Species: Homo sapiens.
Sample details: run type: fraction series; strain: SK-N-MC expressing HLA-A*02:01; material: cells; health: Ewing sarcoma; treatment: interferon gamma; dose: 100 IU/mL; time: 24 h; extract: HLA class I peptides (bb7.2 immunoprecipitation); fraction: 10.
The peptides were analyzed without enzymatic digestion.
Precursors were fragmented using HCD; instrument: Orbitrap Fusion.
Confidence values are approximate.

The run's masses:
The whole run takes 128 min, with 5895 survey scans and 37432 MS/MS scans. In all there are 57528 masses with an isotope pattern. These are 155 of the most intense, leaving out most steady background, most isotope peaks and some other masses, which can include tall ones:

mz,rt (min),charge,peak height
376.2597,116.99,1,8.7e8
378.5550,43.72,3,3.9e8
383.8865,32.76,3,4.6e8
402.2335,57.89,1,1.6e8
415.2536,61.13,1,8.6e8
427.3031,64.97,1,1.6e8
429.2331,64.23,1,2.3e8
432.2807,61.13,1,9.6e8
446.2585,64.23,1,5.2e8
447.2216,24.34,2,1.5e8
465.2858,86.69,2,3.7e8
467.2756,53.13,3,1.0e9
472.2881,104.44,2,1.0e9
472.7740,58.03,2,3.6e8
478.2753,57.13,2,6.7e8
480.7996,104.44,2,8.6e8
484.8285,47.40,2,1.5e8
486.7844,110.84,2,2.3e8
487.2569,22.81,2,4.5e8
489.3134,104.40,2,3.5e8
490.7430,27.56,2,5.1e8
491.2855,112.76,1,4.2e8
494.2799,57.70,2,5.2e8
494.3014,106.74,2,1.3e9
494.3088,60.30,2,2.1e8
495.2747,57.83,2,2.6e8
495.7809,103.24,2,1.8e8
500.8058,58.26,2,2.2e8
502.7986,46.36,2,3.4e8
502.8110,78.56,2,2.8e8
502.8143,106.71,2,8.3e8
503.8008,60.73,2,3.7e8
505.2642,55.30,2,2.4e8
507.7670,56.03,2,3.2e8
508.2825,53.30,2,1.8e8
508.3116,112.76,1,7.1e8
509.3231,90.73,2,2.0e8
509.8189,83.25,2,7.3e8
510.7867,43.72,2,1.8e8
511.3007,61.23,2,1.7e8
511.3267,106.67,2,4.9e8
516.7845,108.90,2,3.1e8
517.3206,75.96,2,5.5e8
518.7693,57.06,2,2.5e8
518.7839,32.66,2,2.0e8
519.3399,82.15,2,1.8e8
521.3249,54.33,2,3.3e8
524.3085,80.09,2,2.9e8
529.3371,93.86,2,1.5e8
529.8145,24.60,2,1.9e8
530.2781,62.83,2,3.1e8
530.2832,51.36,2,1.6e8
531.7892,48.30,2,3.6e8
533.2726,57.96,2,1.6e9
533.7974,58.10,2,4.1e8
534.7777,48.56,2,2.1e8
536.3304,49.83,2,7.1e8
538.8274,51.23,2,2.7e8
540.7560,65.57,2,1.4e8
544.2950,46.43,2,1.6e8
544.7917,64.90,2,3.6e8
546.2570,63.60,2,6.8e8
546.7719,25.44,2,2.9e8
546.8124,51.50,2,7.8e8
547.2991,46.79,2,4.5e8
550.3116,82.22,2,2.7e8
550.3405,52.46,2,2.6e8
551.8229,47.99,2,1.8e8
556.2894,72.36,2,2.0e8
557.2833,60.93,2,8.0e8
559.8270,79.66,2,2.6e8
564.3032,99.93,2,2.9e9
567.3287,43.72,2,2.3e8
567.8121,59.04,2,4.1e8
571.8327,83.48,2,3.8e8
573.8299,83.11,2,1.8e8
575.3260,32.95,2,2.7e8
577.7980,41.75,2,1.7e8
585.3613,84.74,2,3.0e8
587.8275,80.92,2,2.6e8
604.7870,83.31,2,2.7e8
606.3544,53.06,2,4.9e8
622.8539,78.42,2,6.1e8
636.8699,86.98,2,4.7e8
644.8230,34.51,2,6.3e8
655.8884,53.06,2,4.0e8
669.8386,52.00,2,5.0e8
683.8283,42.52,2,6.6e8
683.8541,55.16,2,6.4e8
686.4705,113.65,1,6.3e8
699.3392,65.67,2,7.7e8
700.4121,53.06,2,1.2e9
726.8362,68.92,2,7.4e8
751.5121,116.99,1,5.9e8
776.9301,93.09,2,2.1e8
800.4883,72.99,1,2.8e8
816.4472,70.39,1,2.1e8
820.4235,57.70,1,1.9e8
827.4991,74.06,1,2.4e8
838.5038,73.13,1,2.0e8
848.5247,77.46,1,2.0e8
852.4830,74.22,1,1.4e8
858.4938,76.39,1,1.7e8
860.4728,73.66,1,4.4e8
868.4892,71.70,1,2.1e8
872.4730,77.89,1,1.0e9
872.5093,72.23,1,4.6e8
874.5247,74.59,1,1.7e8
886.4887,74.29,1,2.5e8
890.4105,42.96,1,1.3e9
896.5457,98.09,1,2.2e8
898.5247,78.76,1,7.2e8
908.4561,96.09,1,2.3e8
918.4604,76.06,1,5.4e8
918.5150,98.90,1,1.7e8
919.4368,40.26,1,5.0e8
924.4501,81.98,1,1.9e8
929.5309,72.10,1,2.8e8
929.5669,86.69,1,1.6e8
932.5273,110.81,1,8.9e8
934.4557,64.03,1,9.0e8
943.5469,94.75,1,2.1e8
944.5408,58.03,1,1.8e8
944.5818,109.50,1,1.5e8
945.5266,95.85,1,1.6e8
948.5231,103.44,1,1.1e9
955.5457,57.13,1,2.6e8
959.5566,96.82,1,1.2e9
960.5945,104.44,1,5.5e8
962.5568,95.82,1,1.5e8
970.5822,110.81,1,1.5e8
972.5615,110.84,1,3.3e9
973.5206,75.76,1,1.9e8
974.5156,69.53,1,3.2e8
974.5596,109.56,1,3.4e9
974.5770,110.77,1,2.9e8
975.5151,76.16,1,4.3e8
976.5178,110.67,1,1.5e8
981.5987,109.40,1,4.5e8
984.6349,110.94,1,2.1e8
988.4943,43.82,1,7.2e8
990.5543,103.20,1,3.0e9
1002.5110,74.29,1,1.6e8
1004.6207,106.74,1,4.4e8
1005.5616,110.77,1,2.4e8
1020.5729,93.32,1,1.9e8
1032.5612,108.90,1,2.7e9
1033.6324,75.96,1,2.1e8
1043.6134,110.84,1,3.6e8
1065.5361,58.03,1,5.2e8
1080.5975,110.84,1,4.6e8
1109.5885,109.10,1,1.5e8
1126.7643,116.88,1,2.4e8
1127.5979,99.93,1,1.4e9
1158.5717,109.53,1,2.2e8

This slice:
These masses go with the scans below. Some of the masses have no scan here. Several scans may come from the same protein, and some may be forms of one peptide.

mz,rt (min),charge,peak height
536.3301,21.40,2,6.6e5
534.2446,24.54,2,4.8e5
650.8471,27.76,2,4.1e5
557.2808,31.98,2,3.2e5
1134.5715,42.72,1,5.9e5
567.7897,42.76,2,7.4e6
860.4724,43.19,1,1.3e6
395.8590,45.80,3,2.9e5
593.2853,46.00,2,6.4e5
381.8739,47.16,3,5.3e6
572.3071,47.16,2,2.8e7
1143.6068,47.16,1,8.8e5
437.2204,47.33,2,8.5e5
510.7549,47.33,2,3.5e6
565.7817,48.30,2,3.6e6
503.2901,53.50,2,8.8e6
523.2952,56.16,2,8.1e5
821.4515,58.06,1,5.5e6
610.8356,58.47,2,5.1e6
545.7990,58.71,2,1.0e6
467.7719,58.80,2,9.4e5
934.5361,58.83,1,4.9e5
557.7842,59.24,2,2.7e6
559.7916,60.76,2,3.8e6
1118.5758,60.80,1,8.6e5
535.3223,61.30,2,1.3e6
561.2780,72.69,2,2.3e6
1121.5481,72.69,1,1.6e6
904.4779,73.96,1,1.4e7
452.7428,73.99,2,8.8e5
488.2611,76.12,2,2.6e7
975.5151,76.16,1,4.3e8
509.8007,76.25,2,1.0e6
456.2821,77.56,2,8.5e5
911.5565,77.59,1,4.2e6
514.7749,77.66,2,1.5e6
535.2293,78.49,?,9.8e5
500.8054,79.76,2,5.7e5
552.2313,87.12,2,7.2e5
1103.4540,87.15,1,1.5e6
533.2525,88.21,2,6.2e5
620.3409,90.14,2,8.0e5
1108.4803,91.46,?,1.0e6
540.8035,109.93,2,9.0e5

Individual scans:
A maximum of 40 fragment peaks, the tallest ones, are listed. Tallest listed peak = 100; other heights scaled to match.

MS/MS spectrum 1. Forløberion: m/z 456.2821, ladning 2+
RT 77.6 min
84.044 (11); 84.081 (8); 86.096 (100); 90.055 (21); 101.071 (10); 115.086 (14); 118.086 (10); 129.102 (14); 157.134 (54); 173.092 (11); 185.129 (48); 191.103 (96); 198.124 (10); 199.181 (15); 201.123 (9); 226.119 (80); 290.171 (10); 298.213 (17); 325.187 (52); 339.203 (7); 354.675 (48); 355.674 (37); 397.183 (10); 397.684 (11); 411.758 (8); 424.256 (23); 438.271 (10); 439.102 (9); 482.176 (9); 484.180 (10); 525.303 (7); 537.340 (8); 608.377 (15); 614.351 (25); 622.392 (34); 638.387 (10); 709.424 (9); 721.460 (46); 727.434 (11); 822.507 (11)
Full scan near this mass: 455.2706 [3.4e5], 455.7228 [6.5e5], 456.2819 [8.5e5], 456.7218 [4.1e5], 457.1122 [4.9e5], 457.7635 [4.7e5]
Putative peptide: AILPQVVTA
Est. probability: 0.99
Protein: DNA polymerase subunit gamma-1 (POLG, P54098)
Matched peaks: 84.04: immonium Q-NH3; 86.10: immonium L/I; 90.06: y1; 101.07: immonium Q; 157.13: a2; 173.09: y2-H2O; 185.13: b2; 191.10: y2; 198.12: PQ-CO internal; 201.12: VT internal; 226.12: PQ internal; 290.17: y3; 298.21: b3; 325.19: PQV internal; 339.20: LPQ internal; 424.26: PQVV internal; 438.27: LPQV internal; 525.30: PQVVT internal; 614.35: y6; 622.39: b6; 709.42: y7-H2O; 721.46: b7; 727.43: y7; 822.51: b8

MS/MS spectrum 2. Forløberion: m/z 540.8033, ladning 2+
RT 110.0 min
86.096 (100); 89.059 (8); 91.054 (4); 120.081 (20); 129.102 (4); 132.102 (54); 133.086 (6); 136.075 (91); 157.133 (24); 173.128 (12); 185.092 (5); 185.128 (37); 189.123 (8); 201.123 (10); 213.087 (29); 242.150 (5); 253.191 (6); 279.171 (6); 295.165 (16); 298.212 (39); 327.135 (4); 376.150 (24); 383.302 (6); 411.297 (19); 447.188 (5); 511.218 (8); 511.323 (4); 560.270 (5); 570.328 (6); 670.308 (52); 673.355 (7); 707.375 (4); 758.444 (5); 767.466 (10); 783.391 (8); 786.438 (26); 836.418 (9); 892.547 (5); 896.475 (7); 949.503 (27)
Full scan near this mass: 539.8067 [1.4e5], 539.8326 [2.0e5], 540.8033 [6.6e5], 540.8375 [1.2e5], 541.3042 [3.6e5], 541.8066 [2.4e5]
Putative peptide: ALLLPDYYL
Est. probability: 0.99
Protein: Staphylococcal nuclease domain-containing protein 1 (SND1, Q7KZF4)
Matched peaks: 86.10: immonium L/I; 132.10: y1; 136.08: immonium Y; 157.13: a2; 185.09: PD-CO internal; 185.13: b2; 213.09: PD internal; 295.17: y2; 298.21: b3; 327.14: YY internal; 376.15: PDY internal; 383.30: a4; 411.30: b4; 670.31: y5; 758.44: a7; 783.39: y6; 786.44: b7; 896.48: y7; 949.50: b8

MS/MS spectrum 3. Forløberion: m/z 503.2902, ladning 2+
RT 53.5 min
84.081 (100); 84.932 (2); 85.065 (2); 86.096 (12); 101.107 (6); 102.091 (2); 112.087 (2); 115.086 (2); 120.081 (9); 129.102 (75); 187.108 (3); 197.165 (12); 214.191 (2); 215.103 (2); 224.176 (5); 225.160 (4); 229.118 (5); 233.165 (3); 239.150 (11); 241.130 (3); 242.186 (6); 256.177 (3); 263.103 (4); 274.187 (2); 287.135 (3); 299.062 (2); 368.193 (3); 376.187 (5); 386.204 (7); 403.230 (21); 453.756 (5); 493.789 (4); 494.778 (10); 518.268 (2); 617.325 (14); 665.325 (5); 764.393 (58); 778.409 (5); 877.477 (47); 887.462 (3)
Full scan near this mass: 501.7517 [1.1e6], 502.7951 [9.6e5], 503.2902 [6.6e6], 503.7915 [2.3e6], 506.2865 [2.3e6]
Putative peptide: KLFDVREV
Est. probability: 0.90
Protein: Dedicator of cytokinesis protein 4 (DOCK4, Q8N1I0)
Matched peaks: 84.08: immonium K-NH3; 86.10: immonium L/I; 101.11: a1; 112.09: immonium R-NH3; 120.08: immonium F; 187.11: DV-CO internal; 214.19: a2; 215.10: DV internal; 224.18: b2-H2O; 225.16: b2-NH3; 229.12: y2-H2O; 242.19: b2; 256.18: VR internal; 263.10: FD internal; 376.19: LFD internal; 386.20: y3-NH3; 403.23: y3; 494.78: p-NH3^2; 518.27: FDVR internal; 617.33: y5; 764.39: y6; 877.48: y7

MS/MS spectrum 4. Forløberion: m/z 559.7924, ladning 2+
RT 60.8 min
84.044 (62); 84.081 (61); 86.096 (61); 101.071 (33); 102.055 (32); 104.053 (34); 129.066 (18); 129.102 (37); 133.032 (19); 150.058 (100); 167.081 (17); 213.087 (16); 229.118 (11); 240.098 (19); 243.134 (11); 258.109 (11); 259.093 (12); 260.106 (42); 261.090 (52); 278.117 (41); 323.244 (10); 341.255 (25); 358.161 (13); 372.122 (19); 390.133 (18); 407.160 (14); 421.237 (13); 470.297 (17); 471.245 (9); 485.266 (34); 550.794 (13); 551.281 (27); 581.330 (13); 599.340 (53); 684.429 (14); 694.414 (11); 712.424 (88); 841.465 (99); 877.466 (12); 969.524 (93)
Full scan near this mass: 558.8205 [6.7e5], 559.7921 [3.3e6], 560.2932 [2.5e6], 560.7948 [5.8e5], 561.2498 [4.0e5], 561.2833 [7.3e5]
Putative peptide: KLVEEIEQM
Est. probability: 0.99
Protein: Apoptosis-stimulating of p53 protein 2 (TP53BP2, Q13625)
Matched peaks: 84.04: immonium E-H2O; 84.08: immonium K-NH3; 86.10: immonium L/I; 101.07: immonium Q; 102.06: immonium E; 104.05: immonium M; 150.06: y1; 229.12: VE internal; 240.10: EQ-H2O internal; 243.13: EI internal; 258.11: EQ internal; 259.09: EE internal; 260.11: y2-H2O; 261.09: y2-NH3; 278.12: y2; 323.24: b3-H2O; 341.26: b3; 358.16: VEE internal; 390.13: y3-NH3; 407.16: y3; 421.24: b7^2; 470.30: b4; 471.25: LVEE internal; 485.27: b8^2; 551.28: p-NH3^2; 581.33: b5-H2O; 599.34: b5; 684.43: a6; 694.41: b6-H2O; 712.42: b6; 841.47: b7; 969.52: b8

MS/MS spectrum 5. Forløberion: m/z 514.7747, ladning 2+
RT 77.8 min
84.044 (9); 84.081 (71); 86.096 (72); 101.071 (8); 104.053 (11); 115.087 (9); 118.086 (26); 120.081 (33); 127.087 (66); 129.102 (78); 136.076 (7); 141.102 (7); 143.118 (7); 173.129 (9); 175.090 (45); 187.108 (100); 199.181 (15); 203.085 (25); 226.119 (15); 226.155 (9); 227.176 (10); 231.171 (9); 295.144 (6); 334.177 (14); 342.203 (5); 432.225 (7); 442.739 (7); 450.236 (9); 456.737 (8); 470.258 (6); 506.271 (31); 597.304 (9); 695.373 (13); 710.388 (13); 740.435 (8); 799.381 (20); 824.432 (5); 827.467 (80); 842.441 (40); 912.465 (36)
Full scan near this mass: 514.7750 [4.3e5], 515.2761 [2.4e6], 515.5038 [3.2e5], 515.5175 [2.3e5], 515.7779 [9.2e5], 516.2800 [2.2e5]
Putative peptide: LLDAGPQFPA
Est. probability: 0.99
Protein: Zinc finger protein ZIC 2 (ZIC2, O95409)
Matched peaks: 84.04: immonium Q-NH3; 86.10: immonium L/I; 101.07: immonium Q; 120.08: immonium F; 187.11: y2; 199.18: a2; 226.12: AGP internal; 227.18: b2; 334.18: y3; 342.20: b3; 470.26: b5; 695.37: b7; 824.43: b8-H2O; 842.44: b8
Another precursor seems to contribute: AMSSKFFLV (2+), giving 118.09: y1; 203.09: b2; 231.17: y2; 740.44: y6; 799.38: b7; 827.47: y7; 912.47: b8

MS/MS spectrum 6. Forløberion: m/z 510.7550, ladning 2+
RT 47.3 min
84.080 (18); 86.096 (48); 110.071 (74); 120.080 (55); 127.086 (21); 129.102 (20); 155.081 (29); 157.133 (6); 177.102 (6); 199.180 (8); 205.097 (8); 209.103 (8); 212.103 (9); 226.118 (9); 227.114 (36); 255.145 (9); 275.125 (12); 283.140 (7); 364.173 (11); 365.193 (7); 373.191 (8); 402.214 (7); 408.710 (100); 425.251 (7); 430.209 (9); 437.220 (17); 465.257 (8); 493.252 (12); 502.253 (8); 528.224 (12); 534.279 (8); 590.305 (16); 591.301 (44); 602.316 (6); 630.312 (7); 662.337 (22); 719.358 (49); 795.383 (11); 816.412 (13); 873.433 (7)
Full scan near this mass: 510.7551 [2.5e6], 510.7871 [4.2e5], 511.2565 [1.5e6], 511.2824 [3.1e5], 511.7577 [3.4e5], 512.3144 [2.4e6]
Putative peptide: FGPGAGGLHHA
Est. probability: 0.99
Protein: Zinc finger protein ZIC 2 (ZIC2, O95409)
Matched peaks: 86.10: immonium L/I; 110.07: immonium H; 120.08: immonium F; 127.09: GP-CO internal; 155.08: GP internal; 177.10: a2; 205.10: b2; 209.10: y2-H2O; 212.10: GPG internal; 226.12: PGA internal; 227.11: y2; 275.13: HH internal; 283.14: GPGA internal; 364.17: y3; 365.19: GGLH internal; 402.21: a5; 408.71: y9^2; 430.21: b5; 437.22: y10^2; 534.28: y5; 591.30: y6; 662.34: y7; 719.36: y8; 816.41: y9; 873.43: y10

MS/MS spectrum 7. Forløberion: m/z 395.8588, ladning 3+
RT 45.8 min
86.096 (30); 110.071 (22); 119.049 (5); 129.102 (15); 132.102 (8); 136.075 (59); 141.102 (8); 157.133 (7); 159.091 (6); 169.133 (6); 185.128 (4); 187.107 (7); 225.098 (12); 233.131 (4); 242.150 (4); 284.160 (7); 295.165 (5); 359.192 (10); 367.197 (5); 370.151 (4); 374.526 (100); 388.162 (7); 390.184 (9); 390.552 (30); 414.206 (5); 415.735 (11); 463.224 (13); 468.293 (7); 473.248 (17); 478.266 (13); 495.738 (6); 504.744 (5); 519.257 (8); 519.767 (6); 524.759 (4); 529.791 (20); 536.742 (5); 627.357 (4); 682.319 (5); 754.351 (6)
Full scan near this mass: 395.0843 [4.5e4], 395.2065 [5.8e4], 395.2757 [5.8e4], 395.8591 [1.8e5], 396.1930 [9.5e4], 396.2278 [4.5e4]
Putative peptide: M(+15.99)LDKYSHYL
Est. probability: 0.99
Protein: Dedicator of cytokinesis protein 11 (DOCK11, Q5JSL3)
Matched peaks: 86.10: immonium L/I; 110.07: immonium H; 132.10: y1; 136.08: immonium Y; 233.13: a2; 295.17: y2; 370.15: YSH-H2O internal; 374.53: p-CH4SO^3; 388.16: YSH internal; 390.18: p-NH3^3; 463.22: y7^2; 519.26: y4; 519.77: y8^2; 682.32: y5; 754.35: b6

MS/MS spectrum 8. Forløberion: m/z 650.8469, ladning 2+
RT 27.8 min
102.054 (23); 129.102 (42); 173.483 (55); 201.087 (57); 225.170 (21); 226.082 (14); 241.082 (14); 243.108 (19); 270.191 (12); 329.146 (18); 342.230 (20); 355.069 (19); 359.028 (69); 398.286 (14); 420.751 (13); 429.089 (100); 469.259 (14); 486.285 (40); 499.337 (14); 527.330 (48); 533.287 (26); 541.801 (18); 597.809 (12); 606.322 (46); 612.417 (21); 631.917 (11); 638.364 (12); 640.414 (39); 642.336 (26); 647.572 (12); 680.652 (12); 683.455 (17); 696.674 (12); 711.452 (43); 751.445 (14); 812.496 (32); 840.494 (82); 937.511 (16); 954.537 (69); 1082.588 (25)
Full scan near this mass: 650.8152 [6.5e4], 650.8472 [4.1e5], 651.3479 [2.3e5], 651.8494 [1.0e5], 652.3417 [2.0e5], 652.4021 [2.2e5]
Putative peptide: RLKEIAENQEA
Est. probability: 0.99
Protein: Apoptosis-stimulating of p53 protein 2 (TP53BP2, Q13625)
Matched peaks: 102.05: immonium E; 201.09: y2-H2O; 243.11: NQ internal; 270.19: b2; 329.15: y3-H2O; 398.29: b3; 420.75: b7^2; 469.26: b8-NH3^2; 499.34: a4; 527.33: b4; 533.29: b9-NH3^2; 541.80: b9^2; 597.81: b10-NH3^2; 606.32: b10^2; 612.42: a5; 640.41: b5; 642.34: p-NH3^2; 683.46: a6; 711.45: b6; 812.50: a7; 840.49: b7; 937.51: b8-NH3; 954.54: b8; 1082.59: b9

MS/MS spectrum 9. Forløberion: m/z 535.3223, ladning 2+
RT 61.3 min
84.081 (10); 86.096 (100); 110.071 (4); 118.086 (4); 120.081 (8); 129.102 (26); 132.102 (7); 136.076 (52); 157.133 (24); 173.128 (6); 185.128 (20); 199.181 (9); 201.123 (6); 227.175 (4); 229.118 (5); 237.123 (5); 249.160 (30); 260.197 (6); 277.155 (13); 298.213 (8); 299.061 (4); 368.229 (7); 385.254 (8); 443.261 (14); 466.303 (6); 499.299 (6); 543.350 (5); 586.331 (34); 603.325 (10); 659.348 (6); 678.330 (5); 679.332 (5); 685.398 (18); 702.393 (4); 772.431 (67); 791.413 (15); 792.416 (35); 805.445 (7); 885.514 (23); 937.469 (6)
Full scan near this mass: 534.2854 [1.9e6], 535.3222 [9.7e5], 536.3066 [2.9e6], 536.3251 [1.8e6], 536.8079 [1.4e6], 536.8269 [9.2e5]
Putative peptide: ALISVSNPRL
Est. probability: 0.99
Protein: 26S proteasome non-ATPase regulatory subunit 2 (PSMD2, Q13200)
Matched peaks: 86.10: immonium L/I; 132.10: y1; 157.13: a2; 173.13: IS-CO internal; 185.13: b2; 199.18: LI-CO internal; 201.12: IS internal; 227.18: LI internal; 298.21: b3; 368.23: y3-NH3; 385.25: y3; 443.26: y8^2; 466.30: b5-H2O; 499.30: y4; 586.33: y5; 772.43: y7; 885.51: y8

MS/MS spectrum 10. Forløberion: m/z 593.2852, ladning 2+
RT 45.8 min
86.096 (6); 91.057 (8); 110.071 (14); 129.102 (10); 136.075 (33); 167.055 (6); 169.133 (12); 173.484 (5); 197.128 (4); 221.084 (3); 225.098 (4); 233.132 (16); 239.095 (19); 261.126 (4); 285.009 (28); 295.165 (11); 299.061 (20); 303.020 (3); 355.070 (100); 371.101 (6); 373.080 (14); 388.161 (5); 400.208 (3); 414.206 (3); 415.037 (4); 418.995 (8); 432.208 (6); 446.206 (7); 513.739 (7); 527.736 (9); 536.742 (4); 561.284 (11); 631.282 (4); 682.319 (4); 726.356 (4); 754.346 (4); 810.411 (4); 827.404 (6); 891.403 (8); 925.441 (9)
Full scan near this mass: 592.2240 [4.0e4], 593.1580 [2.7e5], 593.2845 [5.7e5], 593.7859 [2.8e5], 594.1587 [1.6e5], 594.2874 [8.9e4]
Same neutral mass as scan 7, in a different charge state and at about the same time. Shared peaks include scan 7's b6, y2 and y5.
Putative peptide: M(+15.99)LDKYSHYL
Est. probability: 0.99
Protein: Dedicator of cytokinesis protein 11 (DOCK11, Q5JSL3)
Matched peaks: 86.10: immonium L/I; 110.07: immonium H; 136.08: immonium Y; 197.13: b2-CH4SO; 233.13: a2; 261.13: b2; 295.17: y2; 388.16: YSH internal; 446.21: b7^2; 527.74: b8^2; 561.28: p-CH4SO^2; 682.32: y5; 754.35: b6; 810.41: y6; 827.40: b7-CH4SO; 891.40: b7; 925.44: y7

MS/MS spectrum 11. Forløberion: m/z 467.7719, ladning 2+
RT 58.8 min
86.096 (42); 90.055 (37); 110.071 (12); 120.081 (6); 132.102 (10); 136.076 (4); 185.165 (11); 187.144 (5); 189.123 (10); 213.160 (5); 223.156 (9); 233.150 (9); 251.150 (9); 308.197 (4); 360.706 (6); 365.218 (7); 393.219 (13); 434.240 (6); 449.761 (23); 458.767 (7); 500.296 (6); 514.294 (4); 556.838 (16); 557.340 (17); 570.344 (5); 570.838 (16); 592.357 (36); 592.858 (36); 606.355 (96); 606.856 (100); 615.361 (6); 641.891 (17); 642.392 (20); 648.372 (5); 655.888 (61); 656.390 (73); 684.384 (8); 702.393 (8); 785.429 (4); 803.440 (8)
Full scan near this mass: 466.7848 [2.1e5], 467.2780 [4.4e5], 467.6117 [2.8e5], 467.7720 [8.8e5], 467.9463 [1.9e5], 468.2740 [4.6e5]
Putative peptide: HLPPLGSTI
Est. probability: 0.99
Protein: Protein strawberry notch homolog 1 (SBNO1, A3KN83)
Matched peaks: 86.10: immonium L/I; 110.07: immonium H; 132.10: y1; 223.16: a2; 233.15: y2; 251.15: b2; 393.22: b8-H2O^2; 458.77: p-H2O^2; 615.36: b6; 702.39: b7; 785.43: b8-H2O; 803.44: b8

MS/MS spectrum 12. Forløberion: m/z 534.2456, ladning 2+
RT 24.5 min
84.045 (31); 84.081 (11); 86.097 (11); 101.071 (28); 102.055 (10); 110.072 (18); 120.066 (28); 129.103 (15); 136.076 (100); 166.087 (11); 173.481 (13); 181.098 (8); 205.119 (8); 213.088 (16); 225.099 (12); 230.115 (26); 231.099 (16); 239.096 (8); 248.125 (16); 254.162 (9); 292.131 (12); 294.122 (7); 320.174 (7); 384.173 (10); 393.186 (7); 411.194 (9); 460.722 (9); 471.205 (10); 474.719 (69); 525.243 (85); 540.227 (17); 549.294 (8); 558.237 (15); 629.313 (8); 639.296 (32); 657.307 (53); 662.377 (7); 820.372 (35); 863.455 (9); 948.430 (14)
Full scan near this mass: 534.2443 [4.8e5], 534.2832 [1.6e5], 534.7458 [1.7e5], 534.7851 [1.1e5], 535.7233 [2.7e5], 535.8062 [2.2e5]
Putative peptide: VM(+15.99)HSSVYQT
Est. probability: 0.99
Protein: Roquin-2 (RC3H2, Q9HBD1)
Matched peaks: 84.05: immonium Q-NH3; 101.07: immonium Q; 102.06: y1-H2O; 110.07: immonium H; 120.07: y1; 136.08: immonium Y; 225.10: HS internal; 230.12: y2-H2O; 231.10: y2-NH3; 248.13: y2; 292.13: YQ internal; 320.17: b3-CH4SO; 384.17: b3; 411.19: y3; 471.21: b4; 474.72: b8^2; 525.24: p-H2O^2; 540.23: b5-H2O; 558.24: b5; 629.31: a6; 639.30: b6-H2O; 657.31: b6; 820.37: b7; 948.43: b8

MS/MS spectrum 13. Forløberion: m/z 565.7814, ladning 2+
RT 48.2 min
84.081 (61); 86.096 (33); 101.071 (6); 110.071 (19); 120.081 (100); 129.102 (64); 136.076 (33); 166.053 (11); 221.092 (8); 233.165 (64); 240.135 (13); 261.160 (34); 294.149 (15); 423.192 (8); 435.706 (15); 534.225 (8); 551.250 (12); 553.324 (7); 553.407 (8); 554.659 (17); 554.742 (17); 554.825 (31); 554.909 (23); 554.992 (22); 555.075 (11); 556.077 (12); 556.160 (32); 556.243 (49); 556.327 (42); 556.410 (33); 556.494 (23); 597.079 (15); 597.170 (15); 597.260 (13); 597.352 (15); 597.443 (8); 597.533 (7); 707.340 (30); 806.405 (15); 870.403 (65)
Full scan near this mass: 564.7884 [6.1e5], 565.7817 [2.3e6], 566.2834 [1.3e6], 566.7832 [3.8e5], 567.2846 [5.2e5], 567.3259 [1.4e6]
Putative peptide: FLYGVQEKM(+15.99)
Est. probability: 0.99
Protein: Apoptosis-stimulating of p53 protein 2 (TP53BP2, Q13625)
Matched peaks: 84.08: immonium K-NH3; 86.10: immonium L/I; 101.07: immonium Q; 120.08: immonium F; 136.08: immonium Y; 166.05: y1; 221.09: YG internal; 233.17: a2; 261.16: b2; 294.15: y2; 423.19: y3; 435.71: y7^2; 534.23: y4-NH3; 551.25: y4; 707.34: y6; 806.41: y7-CH4SO; 870.40: y7

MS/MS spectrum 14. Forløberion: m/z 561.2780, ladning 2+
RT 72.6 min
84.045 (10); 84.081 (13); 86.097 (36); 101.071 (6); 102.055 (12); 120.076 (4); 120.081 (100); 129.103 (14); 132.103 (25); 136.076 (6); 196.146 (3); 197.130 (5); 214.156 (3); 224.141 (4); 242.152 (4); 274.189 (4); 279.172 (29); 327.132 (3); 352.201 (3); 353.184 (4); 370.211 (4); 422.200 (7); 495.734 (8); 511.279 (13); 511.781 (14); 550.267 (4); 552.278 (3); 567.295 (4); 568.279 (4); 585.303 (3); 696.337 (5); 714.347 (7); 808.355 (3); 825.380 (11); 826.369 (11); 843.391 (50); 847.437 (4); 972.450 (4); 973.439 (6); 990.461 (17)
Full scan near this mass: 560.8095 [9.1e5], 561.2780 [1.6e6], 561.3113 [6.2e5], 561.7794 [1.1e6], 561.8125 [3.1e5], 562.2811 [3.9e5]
Putative peptide: QLQNTEEFL
Est. probability: 0.99
Protein: Kelch repeat and BTB domain-containing protein 4 (KBTBD4, Q9NVX7)
Matched peaks: 84.05: immonium E-H2O; 86.10: immonium L/I; 101.07: a1; 102.06: immonium E; 120.08: immonium F; 132.10: y1; 214.16: a2; 224.14: b2-H2O; 242.15: b2; 279.17: y2; 352.20: b3-H2O; 353.18: b3-NH3; 370.21: b3; 552.28: p-H2O^2; 567.30: b5-H2O; 568.28: b5-NH3; 585.30: b5; 696.34: b6-H2O; 714.35: b6; 825.38: b7-H2O; 826.37: b7-NH3; 843.39: b7; 972.45: b8-H2O; 973.44: b8-NH3; 990.46: b8

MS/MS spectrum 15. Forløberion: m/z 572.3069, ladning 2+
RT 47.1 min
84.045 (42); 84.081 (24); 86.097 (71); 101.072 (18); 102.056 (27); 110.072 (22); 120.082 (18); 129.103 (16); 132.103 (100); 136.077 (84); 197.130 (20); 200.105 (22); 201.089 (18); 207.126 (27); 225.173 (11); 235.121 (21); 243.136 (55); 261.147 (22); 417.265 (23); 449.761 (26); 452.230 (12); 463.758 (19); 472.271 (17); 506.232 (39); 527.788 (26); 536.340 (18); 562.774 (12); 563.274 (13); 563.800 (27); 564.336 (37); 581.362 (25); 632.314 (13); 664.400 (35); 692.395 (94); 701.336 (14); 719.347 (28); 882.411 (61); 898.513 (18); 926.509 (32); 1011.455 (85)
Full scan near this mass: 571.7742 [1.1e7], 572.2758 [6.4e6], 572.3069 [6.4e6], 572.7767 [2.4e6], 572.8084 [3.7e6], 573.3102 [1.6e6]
Putative peptide: RLFFQPHQA
Est. probability: 0.99
Protein: Ubiquitin-like modifier-activating enzyme 5 (UBA5, Q9GZZ9)
Matched peaks: 84.05: immonium Q-NH3; 86.10: immonium L/I; 101.07: immonium Q; 110.07: immonium H; 120.08: immonium F; 200.11: y2-H2O; 201.09: y2-NH3; 417.27: b3; 452.23: y4; 463.76: b7^2; 527.79: b8^2; 536.34: a4; 563.80: p-NH3^2; 564.34: b4; 664.40: a5; 692.40: b5; 898.51: a7; 926.51: b7
Another precursor seems to contribute: KLNEM(+15.99)SYEL (2+), giving 132.10: y1; 261.15: y2; 632.31: b5; 719.35: b6; 882.41: b7; 1011.46: b8

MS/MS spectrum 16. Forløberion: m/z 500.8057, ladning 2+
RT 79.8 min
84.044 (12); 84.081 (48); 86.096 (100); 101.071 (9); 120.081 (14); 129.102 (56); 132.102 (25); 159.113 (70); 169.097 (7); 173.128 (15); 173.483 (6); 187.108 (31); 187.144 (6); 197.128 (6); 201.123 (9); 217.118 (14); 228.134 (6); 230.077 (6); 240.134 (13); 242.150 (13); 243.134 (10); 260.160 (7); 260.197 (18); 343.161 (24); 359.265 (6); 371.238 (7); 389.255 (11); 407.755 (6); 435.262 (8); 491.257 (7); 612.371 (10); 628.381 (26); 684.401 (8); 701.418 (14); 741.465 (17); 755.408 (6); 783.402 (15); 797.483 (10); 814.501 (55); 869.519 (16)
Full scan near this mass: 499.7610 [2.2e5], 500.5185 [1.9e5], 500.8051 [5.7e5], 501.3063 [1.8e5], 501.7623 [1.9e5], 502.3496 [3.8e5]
Putative peptide: SVLNDIVKI
Est. probability: 0.99
Protein: SCAN domain-containing protein 3 (SCAND3, Q6R2W3)
Matched peaks: 84.08: immonium K-NH3; 86.10: immonium L/I; 132.10: y1; 159.11: a2; 169.10: b2-H2O; 187.11: b2; 228.13: LN internal; 230.08: ND internal; 260.20: y2; 343.16: LND internal; 359.27: y3; 407.76: y7^2; 435.26: b8^2; 701.42: y6; 797.48: y7-NH3; 814.50: y7
Another precursor seems to contribute: KIFPAALQL (2+), giving 260.16: y2; 389.26: b3; 612.37: y6; 628.38: b6; 741.47: b7; 869.52: b8

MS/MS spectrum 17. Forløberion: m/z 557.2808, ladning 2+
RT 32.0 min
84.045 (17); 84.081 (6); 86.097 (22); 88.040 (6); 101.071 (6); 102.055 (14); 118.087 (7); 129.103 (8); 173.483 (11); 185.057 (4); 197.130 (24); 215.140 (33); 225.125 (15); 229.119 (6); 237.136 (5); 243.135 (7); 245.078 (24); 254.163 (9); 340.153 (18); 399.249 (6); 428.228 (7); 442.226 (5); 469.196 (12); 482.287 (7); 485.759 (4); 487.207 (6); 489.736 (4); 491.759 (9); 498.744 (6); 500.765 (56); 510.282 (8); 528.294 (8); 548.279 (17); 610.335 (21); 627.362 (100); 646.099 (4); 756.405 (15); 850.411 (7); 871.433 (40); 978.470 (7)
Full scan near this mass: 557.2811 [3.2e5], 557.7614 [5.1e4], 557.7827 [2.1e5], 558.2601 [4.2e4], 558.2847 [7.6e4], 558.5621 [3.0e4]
Putative peptide: ELDEPRQQV
Est. probability: 0.99
Protein: SCAN domain-containing protein 3 (SCAND3, Q6R2W3)
Matched peaks: 84.05: immonium E-H2O; 86.10: immonium L/I; 88.04: immonium D; 101.07: immonium Q; 102.06: a1; 118.09: y1; 215.14: a2; 225.13: b2-H2O; 229.12: y2-NH3; 243.14: b2; 245.08: DE internal; 254.16: PR internal; 340.15: b3-H2O; 469.20: b4-H2O; 487.21: b4; 489.74: b8-H2O^2; 498.74: b8^2; 510.28: PRQQ internal; 548.28: p-H2O^2; 610.34: y5-NH3; 627.36: y5; 756.41: y6; 850.41: b7-H2O; 871.43: y7; 978.47: b8-H2O

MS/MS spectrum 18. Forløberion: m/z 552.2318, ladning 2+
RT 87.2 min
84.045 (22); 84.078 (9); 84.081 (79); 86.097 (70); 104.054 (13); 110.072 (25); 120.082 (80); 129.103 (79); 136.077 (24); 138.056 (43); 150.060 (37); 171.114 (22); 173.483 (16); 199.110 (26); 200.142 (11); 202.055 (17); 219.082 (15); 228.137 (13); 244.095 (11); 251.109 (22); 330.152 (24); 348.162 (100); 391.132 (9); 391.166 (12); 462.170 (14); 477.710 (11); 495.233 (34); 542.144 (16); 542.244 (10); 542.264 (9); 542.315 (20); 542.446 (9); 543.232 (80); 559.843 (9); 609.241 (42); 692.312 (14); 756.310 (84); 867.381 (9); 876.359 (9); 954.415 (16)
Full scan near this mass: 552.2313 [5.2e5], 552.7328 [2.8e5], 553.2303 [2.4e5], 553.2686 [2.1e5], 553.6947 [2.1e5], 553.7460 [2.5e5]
Putative peptide: AM(+15.99)QDFFPTM
Est. probability: 0.99
Protein: Ubiquitin-like modifier-activating enzyme 5 (UBA5, Q9GZZ9)
Matched peaks: 84.05: immonium Q-NH3; 104.05: immonium M; 120.08: immonium F; 150.06: y1; 171.11: PT-CO internal; 199.11: PT internal; 219.08: b2; 244.10: QD internal; 251.11: y2; 330.15: y3-H2O; 348.16: y3; 391.13: M(+15.99)QD internal; 391.17: QDF internal; 462.17: b4; 495.23: y4; 543.23: p-H2O^2; 609.24: b5; 692.31: b6-CH4SO; 756.31: b6; 867.38: y7-H2O; 954.42: b8

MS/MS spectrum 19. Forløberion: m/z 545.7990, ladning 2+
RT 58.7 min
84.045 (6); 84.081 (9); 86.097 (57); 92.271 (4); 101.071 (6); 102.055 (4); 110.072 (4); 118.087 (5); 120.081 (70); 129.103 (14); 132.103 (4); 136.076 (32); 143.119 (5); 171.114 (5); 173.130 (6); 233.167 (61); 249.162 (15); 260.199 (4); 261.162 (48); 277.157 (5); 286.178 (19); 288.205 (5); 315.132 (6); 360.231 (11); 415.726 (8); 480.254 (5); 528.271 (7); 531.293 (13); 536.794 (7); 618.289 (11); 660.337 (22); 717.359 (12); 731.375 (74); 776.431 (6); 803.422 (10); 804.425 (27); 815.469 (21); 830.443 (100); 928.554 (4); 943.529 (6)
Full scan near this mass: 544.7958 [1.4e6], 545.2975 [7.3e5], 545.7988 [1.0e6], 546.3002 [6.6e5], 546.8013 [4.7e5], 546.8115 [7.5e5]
Putative peptide: FLVAENERL
Est. probability: 0.99
Protein: Nuclear receptor-binding factor 2 (NRBF2, Q96F24)
Matched peaks: 84.05: immonium E-H2O; 86.10: immonium L/I; 102.06: immonium E; 120.08: immonium F; 132.10: y1; 143.12: VA-CO internal; 171.11: VA internal; 233.17: a2; 261.16: b2; 288.21: y2; 315.13: AEN internal; 360.23: b3; 415.73: y7^2; 480.25: b8^2; 531.29: y4; 536.79: p-H2O^2; 660.34: y5; 731.38: y6; 830.44: y7; 943.53: y8

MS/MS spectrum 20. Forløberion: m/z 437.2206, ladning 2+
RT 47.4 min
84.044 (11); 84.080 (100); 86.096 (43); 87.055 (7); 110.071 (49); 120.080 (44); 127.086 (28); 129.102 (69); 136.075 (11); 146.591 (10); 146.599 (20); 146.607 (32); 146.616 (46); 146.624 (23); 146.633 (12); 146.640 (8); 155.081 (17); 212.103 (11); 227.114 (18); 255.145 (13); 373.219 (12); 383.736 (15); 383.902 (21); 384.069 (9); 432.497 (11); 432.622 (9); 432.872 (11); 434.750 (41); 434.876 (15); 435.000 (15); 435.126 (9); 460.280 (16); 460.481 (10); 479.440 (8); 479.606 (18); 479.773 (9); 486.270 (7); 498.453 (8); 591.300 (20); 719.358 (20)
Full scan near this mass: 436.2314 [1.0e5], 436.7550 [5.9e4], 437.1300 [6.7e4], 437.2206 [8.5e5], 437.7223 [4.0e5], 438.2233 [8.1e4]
Compared with scan 6, the neutral mass is about 147.07 Da lighter. Recurring here: that scan's y2, y6 and y8.
Putative peptide: GPGAGGLHHA
Est. probability: 0.90
Protein: Zinc finger protein ZIC 2 (ZIC2, O95409)
Matched peaks: 86.10: immonium L/I; 110.07: immonium H; 127.09: a2; 155.08: b2; 212.10: b3; 227.11: y2; 591.30: y6; 719.36: y8

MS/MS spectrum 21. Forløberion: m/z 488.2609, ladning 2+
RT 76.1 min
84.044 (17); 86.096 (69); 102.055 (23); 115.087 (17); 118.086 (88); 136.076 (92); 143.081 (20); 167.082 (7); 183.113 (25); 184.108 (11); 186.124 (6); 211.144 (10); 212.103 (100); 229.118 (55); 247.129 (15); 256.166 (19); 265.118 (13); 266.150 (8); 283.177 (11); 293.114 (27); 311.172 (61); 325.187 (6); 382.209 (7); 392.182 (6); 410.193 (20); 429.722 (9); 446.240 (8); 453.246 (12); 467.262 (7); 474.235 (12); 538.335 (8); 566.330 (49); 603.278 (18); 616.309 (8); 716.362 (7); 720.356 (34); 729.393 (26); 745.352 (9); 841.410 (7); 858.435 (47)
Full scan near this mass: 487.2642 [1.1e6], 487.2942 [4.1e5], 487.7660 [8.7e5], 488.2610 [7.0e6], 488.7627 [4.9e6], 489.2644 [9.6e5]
Putative peptide: AALPNVYEV
Est. probability: 0.99
Protein: DNA replication licensing factor MCM5 (MCM5, P33992)
Matched peaks: 84.04: immonium E-H2O; 86.10: immonium L/I; 102.06: immonium E; 115.09: a2; 118.09: y1; 136.08: immonium Y; 143.08: b2; 184.11: PN-CO internal; 211.14: LP internal; 212.10: PN internal; 229.12: y2-H2O; 247.13: y2; 256.17: b3; 265.12: YE-CO internal; 293.11: YE internal; 311.17: PNV internal; 325.19: LPN internal; 392.18: y3-H2O; 410.19: y3; 467.26: b5; 474.24: PNVY internal; 538.34: a6; 566.33: b6; 603.28: PNVYE internal; 720.36: y6; 729.39: b7; 841.41: b8-NH3; 858.44: b8

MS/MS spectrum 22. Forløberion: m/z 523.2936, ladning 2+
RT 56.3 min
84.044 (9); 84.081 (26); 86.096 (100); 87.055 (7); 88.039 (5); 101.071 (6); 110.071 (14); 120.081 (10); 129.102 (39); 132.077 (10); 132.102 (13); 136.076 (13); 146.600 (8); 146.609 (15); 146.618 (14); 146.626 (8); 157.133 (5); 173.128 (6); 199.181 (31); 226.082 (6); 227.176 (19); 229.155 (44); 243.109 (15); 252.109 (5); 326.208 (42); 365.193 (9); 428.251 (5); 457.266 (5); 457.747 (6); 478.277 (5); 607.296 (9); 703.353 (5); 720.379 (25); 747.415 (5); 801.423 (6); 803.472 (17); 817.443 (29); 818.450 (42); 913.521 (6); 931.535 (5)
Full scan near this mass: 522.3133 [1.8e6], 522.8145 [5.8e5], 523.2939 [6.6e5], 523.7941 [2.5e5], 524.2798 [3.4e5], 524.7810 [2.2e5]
Putative peptide: NQINHLPPL
Est. probability: 0.99
Protein: Protein strawberry notch homolog 1 (SBNO1, A3KN83)
Matched peaks: 84.04: immonium Q-NH3; 86.10: immonium L/I; 87.06: a1; 101.07: immonium Q; 110.07: immonium H; 132.10: y1; 226.08: b2-NH3; 229.16: y2; 243.11: b2; 252.11: NH internal; 326.21: y3; 365.19: INH internal; 457.75: b8^2; 478.28: INHL internal; 607.30: b5; 703.35: b6-NH3; 720.38: b6; 803.47: y7; 931.54: y8

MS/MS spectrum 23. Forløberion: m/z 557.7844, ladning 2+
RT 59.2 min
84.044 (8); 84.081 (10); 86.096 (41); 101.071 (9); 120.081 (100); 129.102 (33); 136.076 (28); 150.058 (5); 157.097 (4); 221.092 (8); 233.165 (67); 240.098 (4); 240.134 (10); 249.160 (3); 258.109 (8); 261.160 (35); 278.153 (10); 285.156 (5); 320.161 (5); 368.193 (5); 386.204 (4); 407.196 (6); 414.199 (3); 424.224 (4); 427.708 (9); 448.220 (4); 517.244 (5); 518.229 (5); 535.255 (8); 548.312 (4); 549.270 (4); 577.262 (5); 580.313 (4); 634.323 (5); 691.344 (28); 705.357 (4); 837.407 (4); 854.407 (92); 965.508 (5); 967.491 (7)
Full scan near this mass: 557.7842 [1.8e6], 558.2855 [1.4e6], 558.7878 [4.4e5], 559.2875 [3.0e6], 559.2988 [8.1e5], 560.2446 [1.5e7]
Relative to scan 13, the neutral mass is about 15.99 Da lighter. Shared peaks include scan 13's b2. Moved by the same mass: scan 13's y1 to 150.06, y2 to 278.15, y3 to 407.20, y4 to 535.26, y6 to 691.34.
Putative peptide: FLYGVQEKM
Est. probability: 0.99
Protein: Apoptosis-stimulating of p53 protein 2 (TP53BP2, Q13625)
Matched peaks: 84.04: immonium E-H2O; 84.08: immonium K-NH3; 86.10: immonium L/I; 101.07: immonium Q; 120.08: immonium F; 129.10: GV-CO internal; 136.08: immonium Y; 150.06: y1; 157.10: GV internal; 221.09: YG internal; 233.17: a2; 240.10: QE-H2O internal; 258.11: QE internal; 261.16: b2; 278.15: y2; 285.16: GVQ internal; 320.16: YGV internal; 368.19: QEK-H2O internal; 386.20: QEK internal; 407.20: y3; 414.20: GVQE internal; 424.22: b3; 427.71: y7^2; 448.22: YGVQ internal; 517.24: y4-H2O; 518.23: y4-NH3; 535.26: y4; 549.27: p-NH3^2; 580.31: b5; 634.32: y5; 691.34: y6; 837.41: b7; 854.41: y7; 965.51: b8; 967.49: y8

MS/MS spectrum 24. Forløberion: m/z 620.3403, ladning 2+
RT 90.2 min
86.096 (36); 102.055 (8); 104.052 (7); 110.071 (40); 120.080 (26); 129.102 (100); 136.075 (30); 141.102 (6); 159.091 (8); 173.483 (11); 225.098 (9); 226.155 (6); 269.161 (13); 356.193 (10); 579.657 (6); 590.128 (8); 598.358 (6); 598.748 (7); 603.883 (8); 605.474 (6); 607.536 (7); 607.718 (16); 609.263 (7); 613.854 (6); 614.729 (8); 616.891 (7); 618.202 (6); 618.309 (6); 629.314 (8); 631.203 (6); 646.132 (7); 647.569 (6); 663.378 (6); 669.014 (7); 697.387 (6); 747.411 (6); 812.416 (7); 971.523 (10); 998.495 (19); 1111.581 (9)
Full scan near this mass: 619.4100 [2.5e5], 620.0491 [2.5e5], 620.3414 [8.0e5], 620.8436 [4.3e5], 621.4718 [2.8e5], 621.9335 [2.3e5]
Putative peptide: KLWDEVLSHL
Est. probability: 0.99
Protein: E3 ubiquitin-protein ligase UHRF2 (UHRF2, Q96PU4)
Matched peaks: 86.10: immonium L/I; 102.06: immonium E; 110.07: immonium H; 159.09: immonium W; 269.16: y2; 356.19: y3; 697.39: y6; 812.42: y7; 971.52: b8; 998.50: y8; 1111.58: y9

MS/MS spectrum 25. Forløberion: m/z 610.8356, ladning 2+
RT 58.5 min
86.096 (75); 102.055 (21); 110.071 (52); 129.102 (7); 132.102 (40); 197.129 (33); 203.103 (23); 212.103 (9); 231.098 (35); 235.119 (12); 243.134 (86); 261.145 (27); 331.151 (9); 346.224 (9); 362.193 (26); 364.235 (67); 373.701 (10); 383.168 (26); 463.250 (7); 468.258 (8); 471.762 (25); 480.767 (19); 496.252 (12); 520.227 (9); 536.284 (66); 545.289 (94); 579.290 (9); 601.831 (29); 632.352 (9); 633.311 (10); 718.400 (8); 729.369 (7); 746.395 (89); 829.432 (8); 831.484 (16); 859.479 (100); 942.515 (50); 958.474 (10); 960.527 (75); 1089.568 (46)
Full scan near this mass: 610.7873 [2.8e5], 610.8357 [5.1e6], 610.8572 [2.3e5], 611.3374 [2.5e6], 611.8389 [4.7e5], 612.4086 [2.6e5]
Putative peptide: ILHPNGNITEL
Est. probability: 0.98
Protein: Staphylococcal nuclease domain-containing protein 1 (SND1, Q7KZF4)
Matched peaks: 86.10: immonium L/I; 102.06: immonium E; 110.07: immonium H; 132.10: y1; 203.10: TE-CO internal; 212.10: PN internal; 231.10: TE internal; 235.12: HP internal; 243.13: y2-H2O; 261.15: y2; 346.22: b3-H2O; 362.19: y3; 364.24: b3; 373.70: b7^2; 383.17: PNGN internal; 471.76: b9-H2O^2; 480.77: b9^2; 496.25: PNGNI internal; 536.28: b10-H2O^2; 545.29: b10^2; 601.83: p-H2O^2; 632.35: b6; 718.40: a7; 729.37: b7-NH3; 746.40: b7; 831.48: a8; 859.48: b8; 942.52: b9-H2O; 960.53: b9; 1089.57: b10

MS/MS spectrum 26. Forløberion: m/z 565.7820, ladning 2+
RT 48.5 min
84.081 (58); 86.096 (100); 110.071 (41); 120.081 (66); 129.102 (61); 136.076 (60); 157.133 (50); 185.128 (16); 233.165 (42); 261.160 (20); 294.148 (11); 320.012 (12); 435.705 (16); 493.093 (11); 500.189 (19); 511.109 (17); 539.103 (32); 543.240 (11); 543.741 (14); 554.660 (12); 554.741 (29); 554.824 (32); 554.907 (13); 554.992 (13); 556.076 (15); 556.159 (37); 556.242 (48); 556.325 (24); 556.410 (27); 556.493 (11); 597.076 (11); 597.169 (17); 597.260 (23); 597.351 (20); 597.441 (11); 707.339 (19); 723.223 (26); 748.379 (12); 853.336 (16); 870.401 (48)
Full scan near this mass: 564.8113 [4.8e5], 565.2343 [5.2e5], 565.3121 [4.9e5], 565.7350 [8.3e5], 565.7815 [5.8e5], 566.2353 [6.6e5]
The same precursor as scan 13 and at about the same time. Shared peaks include that scan's b2, y2, y6, y7 and y7^2.
Putative peptide: FLYGVQEKM(+15.99)
Est. probability: 0.90
Protein: Apoptosis-stimulating of p53 protein 2 (TP53BP2, Q13625)
Matched peaks: 84.08: immonium K-NH3; 86.10: immonium L/I; 120.08: immonium F; 136.08: immonium Y; 233.17: a2; 261.16: b2; 294.15: y2; 435.71: y7^2; 707.34: y6; 870.40: y7

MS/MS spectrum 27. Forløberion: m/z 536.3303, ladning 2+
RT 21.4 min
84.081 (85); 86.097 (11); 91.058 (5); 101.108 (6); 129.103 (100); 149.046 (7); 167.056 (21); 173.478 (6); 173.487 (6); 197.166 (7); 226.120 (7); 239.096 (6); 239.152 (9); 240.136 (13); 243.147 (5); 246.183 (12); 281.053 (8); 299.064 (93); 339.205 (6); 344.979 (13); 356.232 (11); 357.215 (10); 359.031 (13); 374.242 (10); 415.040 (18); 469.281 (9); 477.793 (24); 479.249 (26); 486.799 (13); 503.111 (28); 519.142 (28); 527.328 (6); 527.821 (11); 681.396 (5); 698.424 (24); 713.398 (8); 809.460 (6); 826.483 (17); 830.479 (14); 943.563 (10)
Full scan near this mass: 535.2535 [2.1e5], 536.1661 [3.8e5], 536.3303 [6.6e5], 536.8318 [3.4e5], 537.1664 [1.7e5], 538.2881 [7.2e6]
Putative peptide: KLNKVDQKV
Est. probability: 0.99
Protein: tRNA (guanine(37)-N(1))-methyltransferase (TRMT5, Q32P41)
Matched peaks: 84.08: immonium K-NH3; 86.10: immonium L/I; 101.11: a1; 246.18: y2; 339.21: b3-NH3; 356.23: b3; 357.22: y3-NH3; 374.24: y3; 469.28: b8-NH3^2; 477.79: b8^2; 527.33: p-H2O^2; 527.82: p-NH3^2; 681.40: b6-NH3; 698.42: b6; 809.46: b7-NH3; 826.48: b7; 830.48: y7; 943.56: y8

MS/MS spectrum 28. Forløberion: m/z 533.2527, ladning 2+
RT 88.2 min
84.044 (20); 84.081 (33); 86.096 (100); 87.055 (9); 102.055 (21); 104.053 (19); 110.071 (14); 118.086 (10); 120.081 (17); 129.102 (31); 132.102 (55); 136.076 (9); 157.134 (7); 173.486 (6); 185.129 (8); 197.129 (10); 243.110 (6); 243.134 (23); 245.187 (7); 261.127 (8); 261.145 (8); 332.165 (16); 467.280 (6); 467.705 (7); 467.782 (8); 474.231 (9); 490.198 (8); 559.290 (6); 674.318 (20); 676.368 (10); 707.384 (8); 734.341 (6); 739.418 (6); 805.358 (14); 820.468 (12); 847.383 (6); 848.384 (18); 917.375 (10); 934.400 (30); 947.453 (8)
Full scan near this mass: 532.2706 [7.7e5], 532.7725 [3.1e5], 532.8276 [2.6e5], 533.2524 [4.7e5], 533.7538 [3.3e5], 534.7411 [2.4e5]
Putative peptide: ALM(+15.99)LNDMEL
Est. probability: 0.99
Protein: 26S proteasome non-ATPase regulatory subunit 2 (PSMD2, Q13200)
Matched peaks: 84.04: immonium E-H2O; 86.10: immonium L/I; 87.06: immonium N; 102.06: immonium E; 104.05: immonium M; 132.10: y1; 157.13: a2; 185.13: b2; 243.13: y2-H2O; 261.13: LM(+15.99) internal; 261.15: y2; 332.17: b3; 490.20: M(+15.99)LND internal; 559.29: b5; 674.32: b6; 734.34: y6; 805.36: b7; 917.38: b8-NH3; 934.40: b8

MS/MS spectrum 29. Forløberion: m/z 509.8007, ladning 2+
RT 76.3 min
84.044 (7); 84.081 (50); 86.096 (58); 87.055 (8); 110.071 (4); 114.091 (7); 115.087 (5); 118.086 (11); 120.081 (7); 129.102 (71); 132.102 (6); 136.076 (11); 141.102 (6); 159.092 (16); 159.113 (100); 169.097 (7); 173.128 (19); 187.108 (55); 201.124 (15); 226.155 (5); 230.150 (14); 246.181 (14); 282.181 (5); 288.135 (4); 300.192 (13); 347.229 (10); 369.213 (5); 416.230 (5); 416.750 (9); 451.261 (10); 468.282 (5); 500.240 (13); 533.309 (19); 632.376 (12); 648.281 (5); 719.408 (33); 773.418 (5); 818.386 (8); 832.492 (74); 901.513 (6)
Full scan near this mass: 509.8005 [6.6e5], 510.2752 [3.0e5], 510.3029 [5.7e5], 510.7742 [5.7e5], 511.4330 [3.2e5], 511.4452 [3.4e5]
Putative peptide: SVLSVWTKV
Est. probability: 0.99
Protein: Protein strawberry notch homolog 1 (SBNO1, A3KN83)
Matched peaks: 84.08: immonium K-NH3; 86.10: immonium L/I; 118.09: y1; 159.09: immonium W; 159.11: a2; 169.10: b2-H2O; 173.13: LS-CO internal; 187.11: b2; 201.12: LS internal; 230.15: TK internal; 246.18: y2; 282.18: b3-H2O; 288.14: WT internal; 300.19: b3; 347.23: y3; 369.21: b4-H2O; 416.23: WTK internal; 416.75: y7^2; 451.26: b8^2; 468.28: b5-H2O; 533.31: y4; 632.38: y5; 719.41: y6; 773.42: b7; 832.49: y7; 901.51: b8

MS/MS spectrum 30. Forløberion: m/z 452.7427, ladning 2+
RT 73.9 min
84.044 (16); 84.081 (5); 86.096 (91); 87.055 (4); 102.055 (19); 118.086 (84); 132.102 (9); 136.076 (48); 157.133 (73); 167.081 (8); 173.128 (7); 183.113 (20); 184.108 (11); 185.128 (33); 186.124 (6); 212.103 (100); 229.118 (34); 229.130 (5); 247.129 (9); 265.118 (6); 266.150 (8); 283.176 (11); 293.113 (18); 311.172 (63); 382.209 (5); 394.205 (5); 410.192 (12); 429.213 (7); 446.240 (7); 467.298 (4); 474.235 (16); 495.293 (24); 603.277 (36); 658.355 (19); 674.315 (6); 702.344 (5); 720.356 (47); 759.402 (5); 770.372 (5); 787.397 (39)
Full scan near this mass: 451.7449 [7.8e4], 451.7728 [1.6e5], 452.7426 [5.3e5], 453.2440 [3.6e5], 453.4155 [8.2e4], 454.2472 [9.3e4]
Relative to scan 21, this peptide measures about 71.04 Da lighter. Shared peaks include scan 21's y1, y2, y3 and y6. Moved by the same mass: that scan's b3 to 185.13 (b2 here), b6 to 495.29 (b5 here), b7 to 658.36 (b6 here), b8 to 787.40 (b7 here).
Putative peptide: ALPNVYEV
Est. probability: 0.98
Protein: DNA replication licensing factor MCM5 (MCM5, P33992)
Matched peaks: 84.04: immonium E-H2O; 86.10: immonium L/I; 87.06: immonium N; 102.06: immonium E; 118.09: y1; 136.08: immonium Y; 157.13: a2; 184.11: PN-CO internal; 185.13: b2; 212.10: PN internal; 229.12: y2-H2O; 247.13: y2; 265.12: YE-CO internal; 293.11: YE internal; 311.17: PNV internal; 410.19: y3; 467.30: a5; 474.24: PNVY internal; 495.29: b5; 603.28: PNVYE internal; 658.36: b6; 702.34: y6-H2O; 720.36: y6; 759.40: a7; 770.37: b7-NH3; 787.40: b7

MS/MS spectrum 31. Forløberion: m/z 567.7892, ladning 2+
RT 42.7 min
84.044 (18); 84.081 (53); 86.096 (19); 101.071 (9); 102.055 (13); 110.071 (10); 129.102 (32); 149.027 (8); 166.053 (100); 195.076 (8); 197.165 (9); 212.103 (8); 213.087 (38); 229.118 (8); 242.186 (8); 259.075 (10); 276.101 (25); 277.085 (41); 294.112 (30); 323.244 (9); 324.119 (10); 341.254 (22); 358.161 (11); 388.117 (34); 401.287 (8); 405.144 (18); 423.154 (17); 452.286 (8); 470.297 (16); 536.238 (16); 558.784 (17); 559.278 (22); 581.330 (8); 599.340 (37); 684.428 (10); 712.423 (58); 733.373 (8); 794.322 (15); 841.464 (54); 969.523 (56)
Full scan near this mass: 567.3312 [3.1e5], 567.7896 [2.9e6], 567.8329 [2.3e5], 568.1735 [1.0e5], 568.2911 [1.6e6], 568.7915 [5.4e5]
Compared with scan 4, this peptide measures about 15.99 Da heavier. Shared peaks include scan 4's b3, b4, b5, b6, b7 and b8. Moved by the same mass: scan 4's y1 to 166.05, y2 to 294.11, y3 to 423.15.
Putative peptide: KLVEEIEQM(+15.99)
Est. probability: 0.99
Protein: Apoptosis-stimulating of p53 protein 2 (TP53BP2, Q13625)
Matched peaks: 84.04: immonium E-H2O; 84.08: immonium K-NH3; 86.10: immonium L/I; 101.07: immonium Q; 102.06: immonium E; 166.05: y1; 229.12: VE internal; 242.19: b2; 276.10: y2-H2O; 277.09: y2-NH3; 294.11: y2; 323.24: b3-H2O; 341.25: b3; 358.16: VEE internal; 405.14: y3-H2O; 423.15: y3; 452.29: b4-H2O; 470.30: b4; 536.24: y4; 558.78: p-H2O^2; 559.28: p-NH3^2; 581.33: b5-H2O; 599.34: b5; 684.43: a6; 712.42: b6; 794.32: y6; 841.46: b7; 969.52: b8

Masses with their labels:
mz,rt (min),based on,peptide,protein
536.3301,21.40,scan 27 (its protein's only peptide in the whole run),KLNKVDQKV,TRMT5 (rests on one peptide)
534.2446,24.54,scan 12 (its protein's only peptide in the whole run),VM(+15.99)HSSVYQT,RC3H2 (rests on one peptide)
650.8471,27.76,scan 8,RLKEIAENQEA,TP53BP2
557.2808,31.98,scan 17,ELDEPRQQV,SCAND3
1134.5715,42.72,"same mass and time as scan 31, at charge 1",KLVEEIEQM(+15.99),TP53BP2
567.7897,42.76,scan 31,KLVEEIEQM(+15.99),TP53BP2
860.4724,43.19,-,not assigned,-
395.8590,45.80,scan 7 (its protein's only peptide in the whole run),M(+15.99)LDKYSHYL,DOCK11 (rests on one peptide)
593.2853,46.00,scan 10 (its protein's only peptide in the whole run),M(+15.99)LDKYSHYL,DOCK11 (rests on one peptide)
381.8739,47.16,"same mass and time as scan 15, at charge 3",RLFFQPHQA,UBA5
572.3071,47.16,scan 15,RLFFQPHQA,UBA5
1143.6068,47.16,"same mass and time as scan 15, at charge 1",RLFFQPHQA,UBA5
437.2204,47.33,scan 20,GPGAGGLHHA,ZIC2
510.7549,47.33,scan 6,FGPGAGGLHHA,ZIC2
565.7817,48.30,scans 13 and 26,FLYGVQEKM(+15.99),TP53BP2
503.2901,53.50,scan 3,KLFDVREV,DOCK4
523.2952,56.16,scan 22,NQINHLPPL,SBNO1
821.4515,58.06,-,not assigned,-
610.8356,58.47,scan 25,ILHPNGNITEL,SND1
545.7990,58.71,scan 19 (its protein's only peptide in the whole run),FLVAENERL,NRBF2 (rests on one peptide)
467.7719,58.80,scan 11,HLPPLGSTI,SBNO1
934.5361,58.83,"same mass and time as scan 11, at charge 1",HLPPLGSTI,SBNO1
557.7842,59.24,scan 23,FLYGVQEKM,TP53BP2
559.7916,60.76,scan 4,KLVEEIEQM,TP53BP2
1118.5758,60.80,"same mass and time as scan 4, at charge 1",KLVEEIEQM,TP53BP2
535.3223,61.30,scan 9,ALISVSNPRL,PSMD2
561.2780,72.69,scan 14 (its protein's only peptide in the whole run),QLQNTEEFL,KBTBD4 (rests on one peptide)
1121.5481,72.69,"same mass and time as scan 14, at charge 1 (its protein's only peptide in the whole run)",QLQNTEEFL,KBTBD4 (rests on one peptide)
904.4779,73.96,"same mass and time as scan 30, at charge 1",ALPNVYEV,MCM5
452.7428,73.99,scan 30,ALPNVYEV,MCM5
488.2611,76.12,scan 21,AALPNVYEV,MCM5
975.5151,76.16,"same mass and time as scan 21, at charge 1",AALPNVYEV,MCM5
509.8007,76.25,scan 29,SVLSVWTKV,SBNO1
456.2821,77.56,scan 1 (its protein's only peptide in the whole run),AILPQVVTA,POLG (rests on one peptide)
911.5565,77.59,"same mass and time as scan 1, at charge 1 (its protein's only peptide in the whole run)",AILPQVVTA,POLG (rests on one peptide)
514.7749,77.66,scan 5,LLDAGPQFPA,ZIC2
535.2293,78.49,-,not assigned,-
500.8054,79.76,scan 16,SVLNDIVKI,SCAND3
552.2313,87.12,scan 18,AM(+15.99)QDFFPTM,UBA5
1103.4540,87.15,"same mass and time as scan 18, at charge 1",AM(+15.99)QDFFPTM,UBA5
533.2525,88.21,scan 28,ALM(+15.99)LNDMEL,PSMD2
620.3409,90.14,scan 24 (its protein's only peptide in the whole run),KLWDEVLSHL,UHRF2 (rests on one peptide)
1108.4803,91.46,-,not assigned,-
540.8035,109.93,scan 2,ALLLPDYYL,SND1

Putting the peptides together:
- Scans 2 and 25: 2 peptides of Staphylococcal nuclease domain-containing protein 1 (SND1, Q7KZF4). These scans cover residues 210-218 and 277-287 of its 910 residues.
- Scans 4, 8, 13, 23, 26 and 31: 3 peptides of Apoptosis-stimulating of p53 protein 2 (TP53BP2, Q13625). These scans cover residues 178-188, 209-217 and 1046-1054 of its 1128 residues.
- Scans 5, 6 and 20: 3 peptides of Zinc finger protein ZIC 2 (ZIC2, O95409). These scans cover residues 2-11 and 139-149 of its 532 residues.
- Scans 9 and 28: 2 peptides of 26S proteasome non-ATPase regulatory subunit 2 (PSMD2, Q13200). These scans cover residues 269-277 and 695-704 of its 908 residues.
- Scans 11, 22 and 29: 3 peptides of Protein strawberry notch homolog 1 (SBNO1, A3KN83). These scans cover residues 91-103 and 1310-1318 of its 1393 residues.
- Scans 15 and 18: 2 peptides of Ubiquitin-like modifier-activating enzyme 5 (UBA5, Q9GZZ9). These scans cover residues 115-123 and 287-295 of its 404 residues.
- Scans 16 and 17: 2 peptides of SCAN domain-containing protein 3 (SCAND3, Q6R2W3). These scans cover residues 133-141 and 1017-1025 of its 1325 residues.
- Scans 21 and 30: 2 peptides of DNA replication licensing factor MCM5 (MCM5, P33992). These scans cover residues 326-334 of its 734 residues.